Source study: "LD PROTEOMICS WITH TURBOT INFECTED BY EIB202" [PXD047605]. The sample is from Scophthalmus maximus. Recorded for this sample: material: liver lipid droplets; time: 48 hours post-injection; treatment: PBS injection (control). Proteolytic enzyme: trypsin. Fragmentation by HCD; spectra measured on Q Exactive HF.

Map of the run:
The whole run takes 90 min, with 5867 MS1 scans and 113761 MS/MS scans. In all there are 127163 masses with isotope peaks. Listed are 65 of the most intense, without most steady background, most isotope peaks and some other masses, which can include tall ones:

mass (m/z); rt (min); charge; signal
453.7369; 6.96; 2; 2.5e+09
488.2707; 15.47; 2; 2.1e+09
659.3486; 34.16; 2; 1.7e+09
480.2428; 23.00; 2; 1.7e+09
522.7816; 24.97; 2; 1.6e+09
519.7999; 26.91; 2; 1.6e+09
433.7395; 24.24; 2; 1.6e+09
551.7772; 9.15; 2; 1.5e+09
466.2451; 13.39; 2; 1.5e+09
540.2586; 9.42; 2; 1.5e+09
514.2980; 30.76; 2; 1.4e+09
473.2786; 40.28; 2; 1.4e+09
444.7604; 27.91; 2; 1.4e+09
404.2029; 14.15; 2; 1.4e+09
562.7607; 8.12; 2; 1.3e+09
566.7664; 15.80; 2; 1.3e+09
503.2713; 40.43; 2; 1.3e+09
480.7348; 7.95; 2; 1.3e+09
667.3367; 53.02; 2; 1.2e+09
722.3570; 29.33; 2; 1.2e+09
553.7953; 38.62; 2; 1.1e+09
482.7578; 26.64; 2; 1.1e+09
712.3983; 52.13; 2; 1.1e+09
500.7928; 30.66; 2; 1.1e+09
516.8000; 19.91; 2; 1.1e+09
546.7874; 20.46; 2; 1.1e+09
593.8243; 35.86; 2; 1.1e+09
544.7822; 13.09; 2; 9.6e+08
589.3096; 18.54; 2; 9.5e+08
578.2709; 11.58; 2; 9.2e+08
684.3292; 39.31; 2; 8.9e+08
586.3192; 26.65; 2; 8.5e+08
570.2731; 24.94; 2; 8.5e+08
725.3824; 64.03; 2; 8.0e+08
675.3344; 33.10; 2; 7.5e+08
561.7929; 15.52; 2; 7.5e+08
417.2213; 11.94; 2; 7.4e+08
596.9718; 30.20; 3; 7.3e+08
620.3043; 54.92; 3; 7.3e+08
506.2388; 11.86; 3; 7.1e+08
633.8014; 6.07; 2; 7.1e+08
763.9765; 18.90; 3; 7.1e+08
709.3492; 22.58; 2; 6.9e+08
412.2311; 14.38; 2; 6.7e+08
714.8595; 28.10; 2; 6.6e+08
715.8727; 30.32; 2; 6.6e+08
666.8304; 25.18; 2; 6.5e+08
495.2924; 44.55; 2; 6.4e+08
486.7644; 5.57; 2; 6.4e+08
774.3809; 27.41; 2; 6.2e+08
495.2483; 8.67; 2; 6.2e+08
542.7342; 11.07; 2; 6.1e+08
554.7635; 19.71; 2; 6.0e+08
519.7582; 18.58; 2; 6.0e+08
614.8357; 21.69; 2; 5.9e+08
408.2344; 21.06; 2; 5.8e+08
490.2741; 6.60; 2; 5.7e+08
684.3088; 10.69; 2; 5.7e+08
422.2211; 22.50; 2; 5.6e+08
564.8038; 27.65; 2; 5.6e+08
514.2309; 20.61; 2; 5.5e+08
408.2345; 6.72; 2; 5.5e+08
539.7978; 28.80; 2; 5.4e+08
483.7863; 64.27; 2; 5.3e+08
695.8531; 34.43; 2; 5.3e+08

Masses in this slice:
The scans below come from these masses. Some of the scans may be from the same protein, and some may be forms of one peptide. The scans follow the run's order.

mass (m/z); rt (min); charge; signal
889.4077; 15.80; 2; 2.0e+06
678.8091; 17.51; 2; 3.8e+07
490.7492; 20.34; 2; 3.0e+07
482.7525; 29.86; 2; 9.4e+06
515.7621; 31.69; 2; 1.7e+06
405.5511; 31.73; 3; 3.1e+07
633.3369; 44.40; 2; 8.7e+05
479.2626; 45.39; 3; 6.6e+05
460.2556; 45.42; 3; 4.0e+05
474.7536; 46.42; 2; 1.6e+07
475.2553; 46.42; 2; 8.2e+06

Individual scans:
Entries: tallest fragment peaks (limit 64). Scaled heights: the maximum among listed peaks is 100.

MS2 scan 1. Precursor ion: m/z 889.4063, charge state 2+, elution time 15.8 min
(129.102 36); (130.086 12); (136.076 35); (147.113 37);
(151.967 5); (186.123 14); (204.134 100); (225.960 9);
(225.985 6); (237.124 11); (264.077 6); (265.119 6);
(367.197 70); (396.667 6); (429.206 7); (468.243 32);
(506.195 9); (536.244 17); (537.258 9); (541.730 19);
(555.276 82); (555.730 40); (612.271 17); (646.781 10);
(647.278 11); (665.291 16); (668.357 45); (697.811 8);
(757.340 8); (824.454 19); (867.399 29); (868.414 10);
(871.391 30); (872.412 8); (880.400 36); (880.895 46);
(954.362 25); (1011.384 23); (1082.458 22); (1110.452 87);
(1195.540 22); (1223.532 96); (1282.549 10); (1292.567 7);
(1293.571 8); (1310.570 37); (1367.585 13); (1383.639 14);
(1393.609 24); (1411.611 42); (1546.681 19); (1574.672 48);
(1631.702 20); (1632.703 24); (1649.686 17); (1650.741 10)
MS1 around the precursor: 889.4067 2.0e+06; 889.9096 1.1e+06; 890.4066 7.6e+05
Match: TYRDQ(deam)C(cam)EGVISTYGK
Conf.: almost certain, 99%
Source protein: Putative prosaposin-like isoform 2 (SMAX5B_003661, A0A2U9CF06)
Peak identities: {"y1-H2O": 129.10, "y1-NH3": 130.09, "immonium Y": 136.08, "y1": 147.11, "y2-H2O": 186.12, "y2": 204.13, "a2": 237.12, "b2": 265.12, "y3": 367.20, "y4": 468.24, "b8^2+": 506.20, "b4": 536.24, "y5": 555.28, "b9^2+": 555.73, "b10^2+": 612.27, "b11-H2O^2+": 646.78, "b5-H2O": 647.28, "b5": 665.29, "y6": 668.36, "y13^2+": 757.34, "y8": 824.45, "parent-H2O^2+": 880.40, "parent-NH3^2+": 880.90, "b7": 954.36, "b8": 1011.38, "a9": 1082.46, "b9": 1110.45, "a10": 1195.54, "b10": 1223.53, "b11-H2O": 1292.57, "b11-H2O M+1": 1293.57, "b11": 1310.57, "b12-H2O": 1393.61, "b12": 1411.61, "a13": 1546.68, "b13": 1574.67, "b14": 1631.70, "b14 M+1": 1632.70}

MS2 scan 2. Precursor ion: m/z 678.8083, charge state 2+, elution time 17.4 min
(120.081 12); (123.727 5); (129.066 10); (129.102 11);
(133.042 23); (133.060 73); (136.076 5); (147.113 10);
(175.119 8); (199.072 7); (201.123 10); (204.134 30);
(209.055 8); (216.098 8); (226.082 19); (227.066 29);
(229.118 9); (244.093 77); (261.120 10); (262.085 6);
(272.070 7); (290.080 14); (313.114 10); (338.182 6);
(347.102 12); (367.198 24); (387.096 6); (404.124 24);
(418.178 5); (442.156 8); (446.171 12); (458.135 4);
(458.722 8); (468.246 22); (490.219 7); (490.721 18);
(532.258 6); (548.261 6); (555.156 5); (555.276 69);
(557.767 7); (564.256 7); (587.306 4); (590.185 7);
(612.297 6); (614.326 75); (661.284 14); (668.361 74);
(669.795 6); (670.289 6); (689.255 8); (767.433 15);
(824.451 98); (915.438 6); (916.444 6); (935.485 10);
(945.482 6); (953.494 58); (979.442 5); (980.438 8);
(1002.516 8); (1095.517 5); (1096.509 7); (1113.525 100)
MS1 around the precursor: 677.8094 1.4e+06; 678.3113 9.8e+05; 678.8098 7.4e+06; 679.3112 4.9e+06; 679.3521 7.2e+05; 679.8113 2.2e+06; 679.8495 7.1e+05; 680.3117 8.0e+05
Against scan 1, the neutral mass is about 421.20 Da lighter. The peaks in common include that scan's y1, y2, y3, y4, y5, y6 and y8. Moved by the same mass: that scan's b5 to 244.09 (b2 here), b8 to 590.19 (b5 here), b9 to 689.26 (b6 here).
Match: DQC(cam)EGVISTYGK
Conf.: almost certain, 99%
Source protein: Putative prosaposin-like isoform 2 (SMAX5B_003661, A0A2U9CF06)
Peak identities: {"y1-H2O": 129.10, "immonium C(cam)": 133.04, "immonium Y": 136.08, "y1": 147.11, "internal-IS": 201.12, "y2": 204.13, "a2": 216.10, "b2-H2O": 226.08, "b2-NH3": 227.07, "b2": 244.09, "internal-C(cam)E-CO": 262.09, "internal-C(cam)E-H2O": 272.07, "internal-C(cam)E": 290.08, "internal-C(cam)EG": 347.10, "y3": 367.20, "b3-NH3": 387.10, "b3": 404.12, "internal-C(cam)EGV": 446.17, "y4": 468.25, "y10-H2O^2+": 548.26, "y5": 555.28, "b5": 590.19, "y6": 668.36, "parent-NH3^2+": 670.29, "b6": 689.26, "y7": 767.43, "y8": 824.45, "y9-H2O": 935.49, "y9": 953.49, "y10-H2O": 1095.52, "y10": 1113.53}

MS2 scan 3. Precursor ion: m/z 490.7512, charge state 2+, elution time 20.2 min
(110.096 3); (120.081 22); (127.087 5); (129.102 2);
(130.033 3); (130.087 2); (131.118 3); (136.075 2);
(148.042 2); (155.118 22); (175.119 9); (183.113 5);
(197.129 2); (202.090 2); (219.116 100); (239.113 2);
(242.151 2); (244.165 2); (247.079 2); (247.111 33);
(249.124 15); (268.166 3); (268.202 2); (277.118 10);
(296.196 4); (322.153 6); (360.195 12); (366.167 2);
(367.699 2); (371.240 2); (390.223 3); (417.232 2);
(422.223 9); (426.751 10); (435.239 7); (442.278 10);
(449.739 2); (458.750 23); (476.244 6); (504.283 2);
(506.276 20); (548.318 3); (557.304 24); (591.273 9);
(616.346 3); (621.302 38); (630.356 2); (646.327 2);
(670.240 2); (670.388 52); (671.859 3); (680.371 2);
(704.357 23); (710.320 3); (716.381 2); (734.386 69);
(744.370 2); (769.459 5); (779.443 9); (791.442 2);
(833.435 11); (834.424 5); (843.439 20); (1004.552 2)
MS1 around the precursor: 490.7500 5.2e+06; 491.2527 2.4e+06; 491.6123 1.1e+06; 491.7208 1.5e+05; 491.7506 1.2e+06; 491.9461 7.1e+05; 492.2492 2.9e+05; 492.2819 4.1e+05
Match: M(ox)VLDAIM(ox)R
Conf.: almost certain, 99%
Source protein: Putative prosaposin-like isoform 2 (SMAX5B_003661, A0A2U9CF06)
Peak identities: {"y1": 175.12, "b2-CH4SO": 183.11, "a2": 219.12, "b2": 247.11, "b3-CH4SO": 296.20, "y2": 322.15, "b3": 360.20, "y6^2+": 367.70, "y3-CH4SO": 371.24, "y7^2+": 417.23, "y3": 435.24, "y4-CH4SO": 442.28, "parent-CH4SO^2+": 458.75, "y4": 506.28, "y5-CH4SO": 557.30, "y5": 621.30, "y6-CH4SO": 670.39, "y6-H2O": 716.38, "y6": 734.39, "y7-CH4SO": 769.46}

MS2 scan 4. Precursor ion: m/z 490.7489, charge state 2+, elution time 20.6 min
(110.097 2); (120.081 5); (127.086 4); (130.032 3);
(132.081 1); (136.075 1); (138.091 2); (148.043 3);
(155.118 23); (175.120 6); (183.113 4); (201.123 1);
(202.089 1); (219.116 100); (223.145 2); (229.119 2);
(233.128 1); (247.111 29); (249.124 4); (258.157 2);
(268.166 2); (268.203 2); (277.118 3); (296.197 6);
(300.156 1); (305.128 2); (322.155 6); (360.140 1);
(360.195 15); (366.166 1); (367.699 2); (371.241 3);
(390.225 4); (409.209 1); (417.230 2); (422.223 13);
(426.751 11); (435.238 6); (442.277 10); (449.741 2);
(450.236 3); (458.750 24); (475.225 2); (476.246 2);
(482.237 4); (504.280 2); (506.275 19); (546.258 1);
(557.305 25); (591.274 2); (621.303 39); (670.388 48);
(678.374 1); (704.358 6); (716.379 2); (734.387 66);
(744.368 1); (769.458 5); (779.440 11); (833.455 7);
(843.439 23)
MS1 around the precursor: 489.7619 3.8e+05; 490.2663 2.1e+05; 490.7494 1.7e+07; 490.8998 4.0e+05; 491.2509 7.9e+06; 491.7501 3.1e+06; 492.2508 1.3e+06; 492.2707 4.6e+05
Same precursor as scan 3 and at about the same time. Shared peaks include that scan's y1, y2, y3, y4, y5, y6, y6^2+ and y7^2+.
Match: M(ox)VLDAIM(ox)R
Conf.: almost certain, 99%
Source protein: Putative prosaposin-like isoform 2 (SMAX5B_003661, A0A2U9CF06)
Peak identities: {"y1": 175.12, "b2-CH4SO": 183.11, "internal-LD-CO": 201.12, "a2": 219.12, "internal-LD": 229.12, "b2": 247.11, "y2-CH4SO": 258.16, "b3-CH4SO": 296.20, "internal-LDA": 300.16, "y2-NH3": 305.13, "y2": 322.16, "b3": 360.20, "y6^2+": 367.70, "y3-CH4SO": 371.24, "y7^2+": 417.23, "y3": 435.24, "y4-CH4SO": 442.28, "parent-CH4SO^2+": 458.75, "b4": 475.23, "parent-NH3^2+": 482.24, "y4": 506.28, "b5": 546.26, "y5-CH4SO": 557.31, "y5": 621.30, "y6-CH4SO": 670.39, "y6-H2O": 716.38, "y6": 734.39, "y7-CH4SO": 769.46, "y7": 833.46}

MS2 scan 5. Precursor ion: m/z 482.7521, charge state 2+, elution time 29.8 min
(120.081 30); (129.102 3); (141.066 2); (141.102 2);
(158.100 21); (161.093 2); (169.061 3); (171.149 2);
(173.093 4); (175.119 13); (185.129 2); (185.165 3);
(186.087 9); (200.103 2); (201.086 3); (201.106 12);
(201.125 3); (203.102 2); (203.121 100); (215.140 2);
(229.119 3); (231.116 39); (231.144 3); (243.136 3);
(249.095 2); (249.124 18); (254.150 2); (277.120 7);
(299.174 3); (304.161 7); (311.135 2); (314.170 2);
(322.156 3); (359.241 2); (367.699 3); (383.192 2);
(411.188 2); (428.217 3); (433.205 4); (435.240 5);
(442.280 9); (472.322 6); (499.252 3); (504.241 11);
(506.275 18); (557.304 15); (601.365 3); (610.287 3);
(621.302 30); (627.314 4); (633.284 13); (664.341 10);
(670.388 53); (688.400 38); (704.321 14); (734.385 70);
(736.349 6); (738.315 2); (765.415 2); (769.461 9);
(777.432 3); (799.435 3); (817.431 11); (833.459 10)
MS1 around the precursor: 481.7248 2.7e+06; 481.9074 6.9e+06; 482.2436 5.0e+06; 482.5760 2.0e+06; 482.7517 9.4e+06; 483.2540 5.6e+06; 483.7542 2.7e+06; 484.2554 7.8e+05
Compared with scan 4, this peptide measures about 15.99 Da lighter. Recurring here: scan 4's y1, y2, y3, y4, y5, y6, y6^2+ and y7. Moved by the same mass: scan 4's b2 to 231.12.
Match: MVLDAIM(ox)R
Conf.: almost certain, 99%
Source protein: Putative prosaposin-like isoform 2 (SMAX5B_003661, A0A2U9CF06)
Peak identities: {"y1": 175.12, "internal-AI": 185.13, "internal-LD-CO": 201.13, "a2": 203.12, "internal-LD": 229.12, "b2": 231.12, "y2": 322.16, "y6^2+": 367.70, "y3": 435.24, "y4-CH4SO": 442.28, "y4": 506.28, "y5-CH4SO": 557.30, "y5": 621.30, "y6-CH4SO": 670.39, "y6": 734.39, "y7-CH4SO": 769.46, "y7": 833.46}
Further peaks fit a co-eluting peptide: ANLEAQIAEAEER/3 at m/z 481.91, with b2 186.09, b3 299.17, y2 304.16, b4 428.22, y3 433.21, b5 499.25, y4 504.24, b6 627.31, y5 633.28, y6 704.32

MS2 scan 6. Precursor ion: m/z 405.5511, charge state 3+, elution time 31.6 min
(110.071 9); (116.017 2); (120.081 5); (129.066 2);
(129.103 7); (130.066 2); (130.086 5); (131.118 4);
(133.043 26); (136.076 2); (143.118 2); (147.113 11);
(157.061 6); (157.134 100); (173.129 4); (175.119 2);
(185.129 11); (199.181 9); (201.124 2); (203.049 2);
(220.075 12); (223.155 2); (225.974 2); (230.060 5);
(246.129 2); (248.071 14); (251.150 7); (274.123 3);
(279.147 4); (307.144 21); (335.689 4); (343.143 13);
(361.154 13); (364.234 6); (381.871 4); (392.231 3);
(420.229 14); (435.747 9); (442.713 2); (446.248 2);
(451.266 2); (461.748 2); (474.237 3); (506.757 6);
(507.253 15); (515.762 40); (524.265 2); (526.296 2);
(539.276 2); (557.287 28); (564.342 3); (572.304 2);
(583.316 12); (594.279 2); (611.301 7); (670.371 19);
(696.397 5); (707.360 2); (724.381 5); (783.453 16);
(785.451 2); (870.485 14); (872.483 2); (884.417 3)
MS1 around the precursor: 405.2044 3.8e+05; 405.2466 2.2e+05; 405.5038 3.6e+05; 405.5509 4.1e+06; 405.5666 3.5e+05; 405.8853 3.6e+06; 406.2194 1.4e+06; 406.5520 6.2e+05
Match: AIC(cam)SLIHLC(cam)K
Conf.: almost certain, 99%
Source protein: Putative prosaposin-like isoform 2 (SMAX5B_003661, A0A2U9CF06)
Peak identities: {"immonium H": 110.07, "y1-H2O": 129.10, "y1-NH3": 130.09, "immonium C(cam)": 133.04, "y1": 147.11, "a2": 157.13, "internal-SL-CO": 173.13, "b2": 185.13, "internal-SL": 201.12, "internal-C(cam)S-CO": 220.08, "internal-IH-CO": 223.16, "internal-C(cam)S-H2O": 230.06, "internal-IC(cam)-CO": 246.13, "internal-C(cam)S": 248.07, "internal-IH": 251.15, "internal-IC(cam)": 274.12, "y4^2+": 279.15, "y2": 307.14, "y5^2+": 335.69, "internal-IC(cam)S-H2O": 343.14, "internal-IC(cam)S": 361.15, "internal-LIH": 364.23, "y9^3+": 381.87, "y6^2+": 392.23, "y3": 420.23, "y7^2+": 435.75, "internal-SLIH": 451.27, "internal-IC(cam)SL": 474.24, "y8-H2O^2+": 506.76, "y8-NH3^2+": 507.25, "y8^2+": 515.76, "internal-IHLC(cam)": 524.27, "y4-H2O": 539.28, "y4": 557.29, "y9^2+": 572.30, "y5": 670.37, "y6": 783.45, "y7": 870.49}

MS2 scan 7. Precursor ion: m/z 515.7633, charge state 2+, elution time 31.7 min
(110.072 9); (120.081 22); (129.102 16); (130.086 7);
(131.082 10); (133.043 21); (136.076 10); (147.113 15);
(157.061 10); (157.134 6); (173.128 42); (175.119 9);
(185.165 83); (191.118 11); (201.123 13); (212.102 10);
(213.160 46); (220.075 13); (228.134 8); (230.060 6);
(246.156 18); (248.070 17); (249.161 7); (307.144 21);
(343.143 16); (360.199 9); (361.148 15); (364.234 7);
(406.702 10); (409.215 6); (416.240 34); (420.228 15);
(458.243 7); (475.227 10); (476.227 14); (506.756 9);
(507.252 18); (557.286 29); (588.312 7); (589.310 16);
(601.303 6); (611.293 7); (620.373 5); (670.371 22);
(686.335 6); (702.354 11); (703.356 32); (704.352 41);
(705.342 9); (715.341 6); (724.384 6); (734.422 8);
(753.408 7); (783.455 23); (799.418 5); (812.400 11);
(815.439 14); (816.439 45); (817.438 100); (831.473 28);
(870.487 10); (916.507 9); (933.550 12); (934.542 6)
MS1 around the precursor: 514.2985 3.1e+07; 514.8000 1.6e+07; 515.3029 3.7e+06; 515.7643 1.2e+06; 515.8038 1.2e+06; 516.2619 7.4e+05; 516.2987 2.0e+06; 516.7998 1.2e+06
Relative to scan 6, the neutral mass is about 184.12 Da lighter. The peaks in common include that scan's y1, y2, y3, y4, y5, y6 and y7.
Match: C(cam)SLIHLC(cam)K
Conf.: almost certain, 99%
Source protein: Putative prosaposin-like isoform 2 (SMAX5B_003661, A0A2U9CF06)
Peak identities: {"immonium H": 110.07, "y1-H2O": 129.10, "y1-NH3": 130.09, "a1": 133.04, "y1": 147.11, "a2": 220.08, "b2-H2O": 230.06, "b2": 248.07, "y2": 307.14, "b3-H2O": 343.14, "internal-LIH": 364.23, "y3": 420.23, "parent-H2O^2+": 506.76, "parent-NH3^2+": 507.25, "y4": 557.29, "b5": 611.29, "y5": 670.37, "b6": 724.38, "y6": 783.46, "y7": 870.49}

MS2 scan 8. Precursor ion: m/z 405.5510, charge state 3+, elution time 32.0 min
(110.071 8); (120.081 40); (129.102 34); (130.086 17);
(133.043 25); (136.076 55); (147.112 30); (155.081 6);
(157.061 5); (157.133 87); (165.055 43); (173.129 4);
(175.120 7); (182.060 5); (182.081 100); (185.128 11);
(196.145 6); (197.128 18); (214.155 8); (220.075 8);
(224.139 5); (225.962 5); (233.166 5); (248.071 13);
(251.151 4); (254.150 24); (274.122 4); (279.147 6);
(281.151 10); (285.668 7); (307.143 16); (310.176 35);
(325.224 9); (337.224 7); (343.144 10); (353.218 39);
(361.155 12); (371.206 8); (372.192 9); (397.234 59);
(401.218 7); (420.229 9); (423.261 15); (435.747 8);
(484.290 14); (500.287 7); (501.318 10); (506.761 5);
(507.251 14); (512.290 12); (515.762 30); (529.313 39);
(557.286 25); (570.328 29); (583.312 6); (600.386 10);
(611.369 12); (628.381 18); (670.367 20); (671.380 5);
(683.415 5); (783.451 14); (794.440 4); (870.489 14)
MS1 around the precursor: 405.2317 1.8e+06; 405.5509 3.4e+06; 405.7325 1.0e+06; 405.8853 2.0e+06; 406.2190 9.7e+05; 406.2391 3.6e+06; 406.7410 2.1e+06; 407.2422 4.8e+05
Same precursor as scan 6 and at about the same time. Shared peaks include that scan's y3, y4, y4^2+, y5, y6, y7, y7^2+ and y8^2+.
Match: AIC(cam)SLIHLC(cam)K
Conf.: almost certain, 99%
Source protein: Putative prosaposin-like isoform 2 (SMAX5B_003661, A0A2U9CF06)
Peak identities: {"immonium H": 110.07, "y1-H2O": 129.10, "y1-NH3": 130.09, "immonium C(cam)": 133.04, "y1": 147.11, "a2": 157.13, "b2": 185.13, "y4^2+": 279.15, "y2": 307.14, "internal-IC(cam)S-H2O": 343.14, "internal-IC(cam)S": 361.16, "y3": 420.23, "y7^2+": 435.75, "y8-H2O^2+": 506.76, "y8-NH3^2+": 507.25, "y8^2+": 515.76, "y4": 557.29, "y5": 670.37, "y6": 783.45, "y7": 870.49}

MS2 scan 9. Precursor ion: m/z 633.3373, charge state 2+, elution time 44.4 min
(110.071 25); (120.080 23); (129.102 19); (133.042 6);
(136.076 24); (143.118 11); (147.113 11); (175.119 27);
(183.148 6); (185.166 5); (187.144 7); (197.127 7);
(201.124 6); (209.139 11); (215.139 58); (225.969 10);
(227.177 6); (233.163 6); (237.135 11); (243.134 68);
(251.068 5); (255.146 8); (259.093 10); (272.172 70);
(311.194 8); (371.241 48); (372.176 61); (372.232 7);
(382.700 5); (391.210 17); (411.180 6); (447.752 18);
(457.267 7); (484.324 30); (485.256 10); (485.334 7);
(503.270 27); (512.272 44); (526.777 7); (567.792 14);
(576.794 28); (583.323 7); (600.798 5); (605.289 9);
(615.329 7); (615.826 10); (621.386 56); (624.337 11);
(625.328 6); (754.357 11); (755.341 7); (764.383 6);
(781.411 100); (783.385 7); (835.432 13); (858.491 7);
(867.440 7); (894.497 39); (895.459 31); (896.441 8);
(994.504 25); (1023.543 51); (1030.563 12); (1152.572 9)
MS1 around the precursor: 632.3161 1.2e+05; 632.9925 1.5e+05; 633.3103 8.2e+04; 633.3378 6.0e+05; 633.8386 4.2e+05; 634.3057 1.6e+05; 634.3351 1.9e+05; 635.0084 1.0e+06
Match: LEEIC(cam)HIVPR
Conf.: almost certain, 99%
Source protein: Putative prosaposin-like isoform 2 (SMAX5B_003661, A0A2U9CF06)
Peak identities: {"immonium H": 110.07, "immonium C(cam)": 133.04, "y1": 175.12, "internal-VP": 197.13, "a2": 215.14, "b2": 243.13, "y2-NH3": 255.15, "internal-EE": 259.09, "y2": 272.17, "y5^2+": 311.19, "y3": 371.24, "b3": 372.18, "y6-NH3^2+": 382.70, "y6^2+": 391.21, "internal-IC(cam)H": 411.18, "y7^2+": 447.75, "a4": 457.27, "y4": 484.32, "b4": 485.26, "y8-H2O^2+": 503.27, "y8^2+": 512.27, "y9-H2O^2+": 567.79, "y9^2+": 576.79, "y5": 621.39, "parent-H2O^2+": 624.34, "y6-NH3": 764.38, "y6": 781.41, "y7": 894.50, "b8": 994.50, "y8": 1023.54, "y9": 1152.57}

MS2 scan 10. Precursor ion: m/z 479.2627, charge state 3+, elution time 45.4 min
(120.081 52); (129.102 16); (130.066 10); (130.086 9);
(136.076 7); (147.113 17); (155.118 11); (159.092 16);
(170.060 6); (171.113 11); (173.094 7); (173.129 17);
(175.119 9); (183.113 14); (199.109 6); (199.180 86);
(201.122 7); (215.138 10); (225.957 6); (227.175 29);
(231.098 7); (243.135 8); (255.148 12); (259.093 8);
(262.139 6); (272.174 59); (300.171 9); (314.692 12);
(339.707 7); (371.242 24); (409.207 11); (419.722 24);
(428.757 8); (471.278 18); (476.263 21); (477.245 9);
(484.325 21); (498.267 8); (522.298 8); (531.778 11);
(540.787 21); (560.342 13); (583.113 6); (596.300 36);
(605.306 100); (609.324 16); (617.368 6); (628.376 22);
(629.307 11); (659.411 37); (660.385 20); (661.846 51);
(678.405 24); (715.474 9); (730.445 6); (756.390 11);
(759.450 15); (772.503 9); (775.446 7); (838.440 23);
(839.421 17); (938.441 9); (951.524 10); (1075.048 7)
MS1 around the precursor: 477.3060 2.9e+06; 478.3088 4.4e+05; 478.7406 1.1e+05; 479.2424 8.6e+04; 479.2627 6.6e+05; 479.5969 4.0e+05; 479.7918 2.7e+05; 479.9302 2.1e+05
Against scan 9, this peptide measures about 170.11 Da heavier. Recurring here: scan 9's y1, y2, y3 and y4. Moved by the same mass, divided by the ion's charge: that scan's y6 to 951.52 (y7 here), y6^2+ to 476.26 (y7^2+ here), y9^2+ to 661.85 (y10^2+ here).
Match: LLEEIC(cam)H(cam)IVPR
Conf.: highly likely, 90%
Source protein: Putative prosaposin-like isoform 2 (SMAX5B_003661, A0A2U9CF06)
Peak identities: {"y1": 175.12, "a2": 199.18, "internal-LE-CO": 215.14, "b2": 227.18, "internal-EE-CO": 231.10, "internal-LE": 243.14, "y2-NH3": 255.15, "internal-EE": 259.09, "y2": 272.17, "y5^2+": 339.71, "y3": 371.24, "y6^2+": 419.72, "y7^2+": 476.26, "y4": 484.33, "y8-H2O^2+": 531.78, "y8^2+": 540.79, "y9-H2O^2+": 596.30, "y9^2+": 605.31, "y10^2+": 661.85, "y5": 678.41, "y6": 838.44, "y7": 951.52}

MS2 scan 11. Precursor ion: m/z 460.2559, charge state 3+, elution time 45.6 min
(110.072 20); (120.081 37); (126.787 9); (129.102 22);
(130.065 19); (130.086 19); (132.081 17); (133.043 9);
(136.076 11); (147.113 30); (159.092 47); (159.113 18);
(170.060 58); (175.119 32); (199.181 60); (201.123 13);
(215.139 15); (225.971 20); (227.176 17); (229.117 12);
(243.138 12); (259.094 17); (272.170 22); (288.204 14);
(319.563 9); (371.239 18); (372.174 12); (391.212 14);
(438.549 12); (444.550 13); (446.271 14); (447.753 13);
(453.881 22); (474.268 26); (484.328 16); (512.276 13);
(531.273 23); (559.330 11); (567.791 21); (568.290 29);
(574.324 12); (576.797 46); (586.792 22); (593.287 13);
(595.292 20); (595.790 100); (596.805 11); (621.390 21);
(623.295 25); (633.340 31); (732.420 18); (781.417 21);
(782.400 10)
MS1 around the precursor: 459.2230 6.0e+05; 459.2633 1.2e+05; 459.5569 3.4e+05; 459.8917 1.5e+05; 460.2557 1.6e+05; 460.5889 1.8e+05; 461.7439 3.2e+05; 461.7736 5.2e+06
Relative to scan 10, this peptide measures about 57.02 Da lighter. Shared peaks include scan 10's b2, y1, y2, y3 and y4. Shifted by that mass, divided by the ion's charge: scan 10's y5 to 621.39, y6 to 781.42, y6^2+ to 391.21, y7^2+ to 447.75, y8^2+ to 512.28.
Match: LLEEIC(cam)HIVPR
Conf.: almost certain, 99%
Source protein: Putative prosaposin-like isoform 2 (SMAX5B_003661, A0A2U9CF06)
Peak identities: {"immonium H": 110.07, "immonium C(cam)": 133.04, "y1": 175.12, "a2": 199.18, "b2": 227.18, "y2": 272.17, "y3": 371.24, "y6^2+": 391.21, "y7^2+": 447.75, "y4": 484.33, "y8^2+": 512.28, "y9-H2O^2+": 567.79, "y9-NH3^2+": 568.29, "y9^2+": 576.80, "y5": 621.39, "y10^2+": 633.34, "y6": 781.42}

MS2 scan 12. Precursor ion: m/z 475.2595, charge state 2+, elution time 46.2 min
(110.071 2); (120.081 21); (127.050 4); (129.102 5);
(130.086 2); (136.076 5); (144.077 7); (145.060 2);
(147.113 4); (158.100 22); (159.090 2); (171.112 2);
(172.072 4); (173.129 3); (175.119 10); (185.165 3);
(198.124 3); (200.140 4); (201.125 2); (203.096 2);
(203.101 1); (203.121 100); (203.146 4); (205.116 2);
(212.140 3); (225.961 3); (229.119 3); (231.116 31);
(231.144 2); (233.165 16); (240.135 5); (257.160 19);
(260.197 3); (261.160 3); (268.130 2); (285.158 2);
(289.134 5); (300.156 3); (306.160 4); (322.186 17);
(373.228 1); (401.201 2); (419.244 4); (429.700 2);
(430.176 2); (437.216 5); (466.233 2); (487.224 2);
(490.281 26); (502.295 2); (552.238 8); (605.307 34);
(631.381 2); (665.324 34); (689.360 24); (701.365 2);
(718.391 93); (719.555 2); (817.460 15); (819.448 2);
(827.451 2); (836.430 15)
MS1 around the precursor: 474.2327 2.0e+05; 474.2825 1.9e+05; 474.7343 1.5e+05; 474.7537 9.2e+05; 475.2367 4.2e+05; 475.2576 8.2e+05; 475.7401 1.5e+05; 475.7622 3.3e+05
Match: MVLDAIMR via the M+1 peak
Conf.: highly likely, 90%
Source protein: Putative prosaposin-like isoform 2 (SMAX5B_003661, A0A2U9CF06)
Peak identities: {"y1": 175.12, "internal-LD-CO": 201.13, "a2": 203.12, "internal-LD": 229.12, "b2": 231.12, "y2-NH3": 289.13, "internal-LDA": 300.16, "y2": 306.16, "y3": 419.24, "y4": 490.28, "y5": 605.31, "y6-NH3": 701.37, "y6": 718.39, "y7": 817.46}

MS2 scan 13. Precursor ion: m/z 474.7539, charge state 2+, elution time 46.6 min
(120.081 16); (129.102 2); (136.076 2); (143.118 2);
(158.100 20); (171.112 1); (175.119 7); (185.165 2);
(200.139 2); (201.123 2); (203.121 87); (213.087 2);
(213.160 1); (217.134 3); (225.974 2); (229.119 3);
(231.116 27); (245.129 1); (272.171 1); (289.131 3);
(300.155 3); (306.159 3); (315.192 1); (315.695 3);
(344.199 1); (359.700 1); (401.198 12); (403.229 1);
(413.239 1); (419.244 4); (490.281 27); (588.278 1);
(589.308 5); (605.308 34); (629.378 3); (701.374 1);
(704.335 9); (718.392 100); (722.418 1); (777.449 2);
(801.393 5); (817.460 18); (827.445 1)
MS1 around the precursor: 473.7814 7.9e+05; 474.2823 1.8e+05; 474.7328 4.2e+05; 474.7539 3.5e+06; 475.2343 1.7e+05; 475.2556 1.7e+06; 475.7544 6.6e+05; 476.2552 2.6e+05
Relative to scan 5, this peptide measures about 16.00 Da lighter. Shared peaks include scan 5's b2 and y1. Shifted by that mass: scan 5's y2 to 306.16, y3 to 419.24, y4 to 490.28, y5 to 605.31, y6 to 718.39.
Match: MVLDAIMR
Conf.: almost certain, 99%
Source protein: Putative prosaposin-like isoform 2 (SMAX5B_003661, A0A2U9CF06)
Peak identities: {"y1": 175.12, "internal-VL-CO": 185.17, "internal-LD-CO": 201.12, "a2": 203.12, "internal-VL": 213.16, "internal-LD": 229.12, "b2": 231.12, "y2-NH3": 289.13, "internal-LDA": 300.16, "y2": 306.16, "b3": 344.20, "y6^2+": 359.70, "internal-LDAI": 413.24, "y3": 419.24, "y4": 490.28, "y5-NH3": 588.28, "y5": 605.31, "y6": 718.39, "y7": 817.46}
Further peaks fit a co-eluting peptide: FPDWLDR/2 at m/z 474.73, with b2 245.13, y3 403.23, y4 589.31, y5 704.34, y6 801.39

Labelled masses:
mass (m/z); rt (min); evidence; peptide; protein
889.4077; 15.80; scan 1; TYRDQ(deam)C(cam)EGVISTYGK; Putative prosaposin-like isoform 2 (A0A2U9CF06)
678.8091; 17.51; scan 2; DQC(cam)EGVISTYGK; Putative prosaposin-like isoform 2 (A0A2U9CF06)
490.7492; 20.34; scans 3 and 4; M(ox)VLDAIM(ox)R; Putative prosaposin-like isoform 2 (A0A2U9CF06)
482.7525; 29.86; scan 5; MVLDAIM(ox)R; Putative prosaposin-like isoform 2 (A0A2U9CF06)
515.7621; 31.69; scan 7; C(cam)SLIHLC(cam)K; Putative prosaposin-like isoform 2 (A0A2U9CF06)
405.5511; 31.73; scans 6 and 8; AIC(cam)SLIHLC(cam)K; Putative prosaposin-like isoform 2 (A0A2U9CF06)
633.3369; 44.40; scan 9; LEEIC(cam)HIVPR; Putative prosaposin-like isoform 2 (A0A2U9CF06)
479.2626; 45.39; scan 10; LLEEIC(cam)H(cam)IVPR; Putative prosaposin-like isoform 2 (A0A2U9CF06)
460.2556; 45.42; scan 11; LLEEIC(cam)HIVPR; Putative prosaposin-like isoform 2 (A0A2U9CF06)
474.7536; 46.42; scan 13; MVLDAIMR; Putative prosaposin-like isoform 2 (A0A2U9CF06)
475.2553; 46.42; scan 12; MVLDAIMR via the M+1 peak; Putative prosaposin-like isoform 2 (A0A2U9CF06)

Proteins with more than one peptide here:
- Scans 1, 2, 3, 4, 5, 6, 7, 8, 9, 10, 11, 12 and 13: 7 peptides of Putative prosaposin-like isoform 2 (SMAX5B_003661, A0A2U9CF06). These scans cover residues 172-205 and 211-220 of its 266 residues.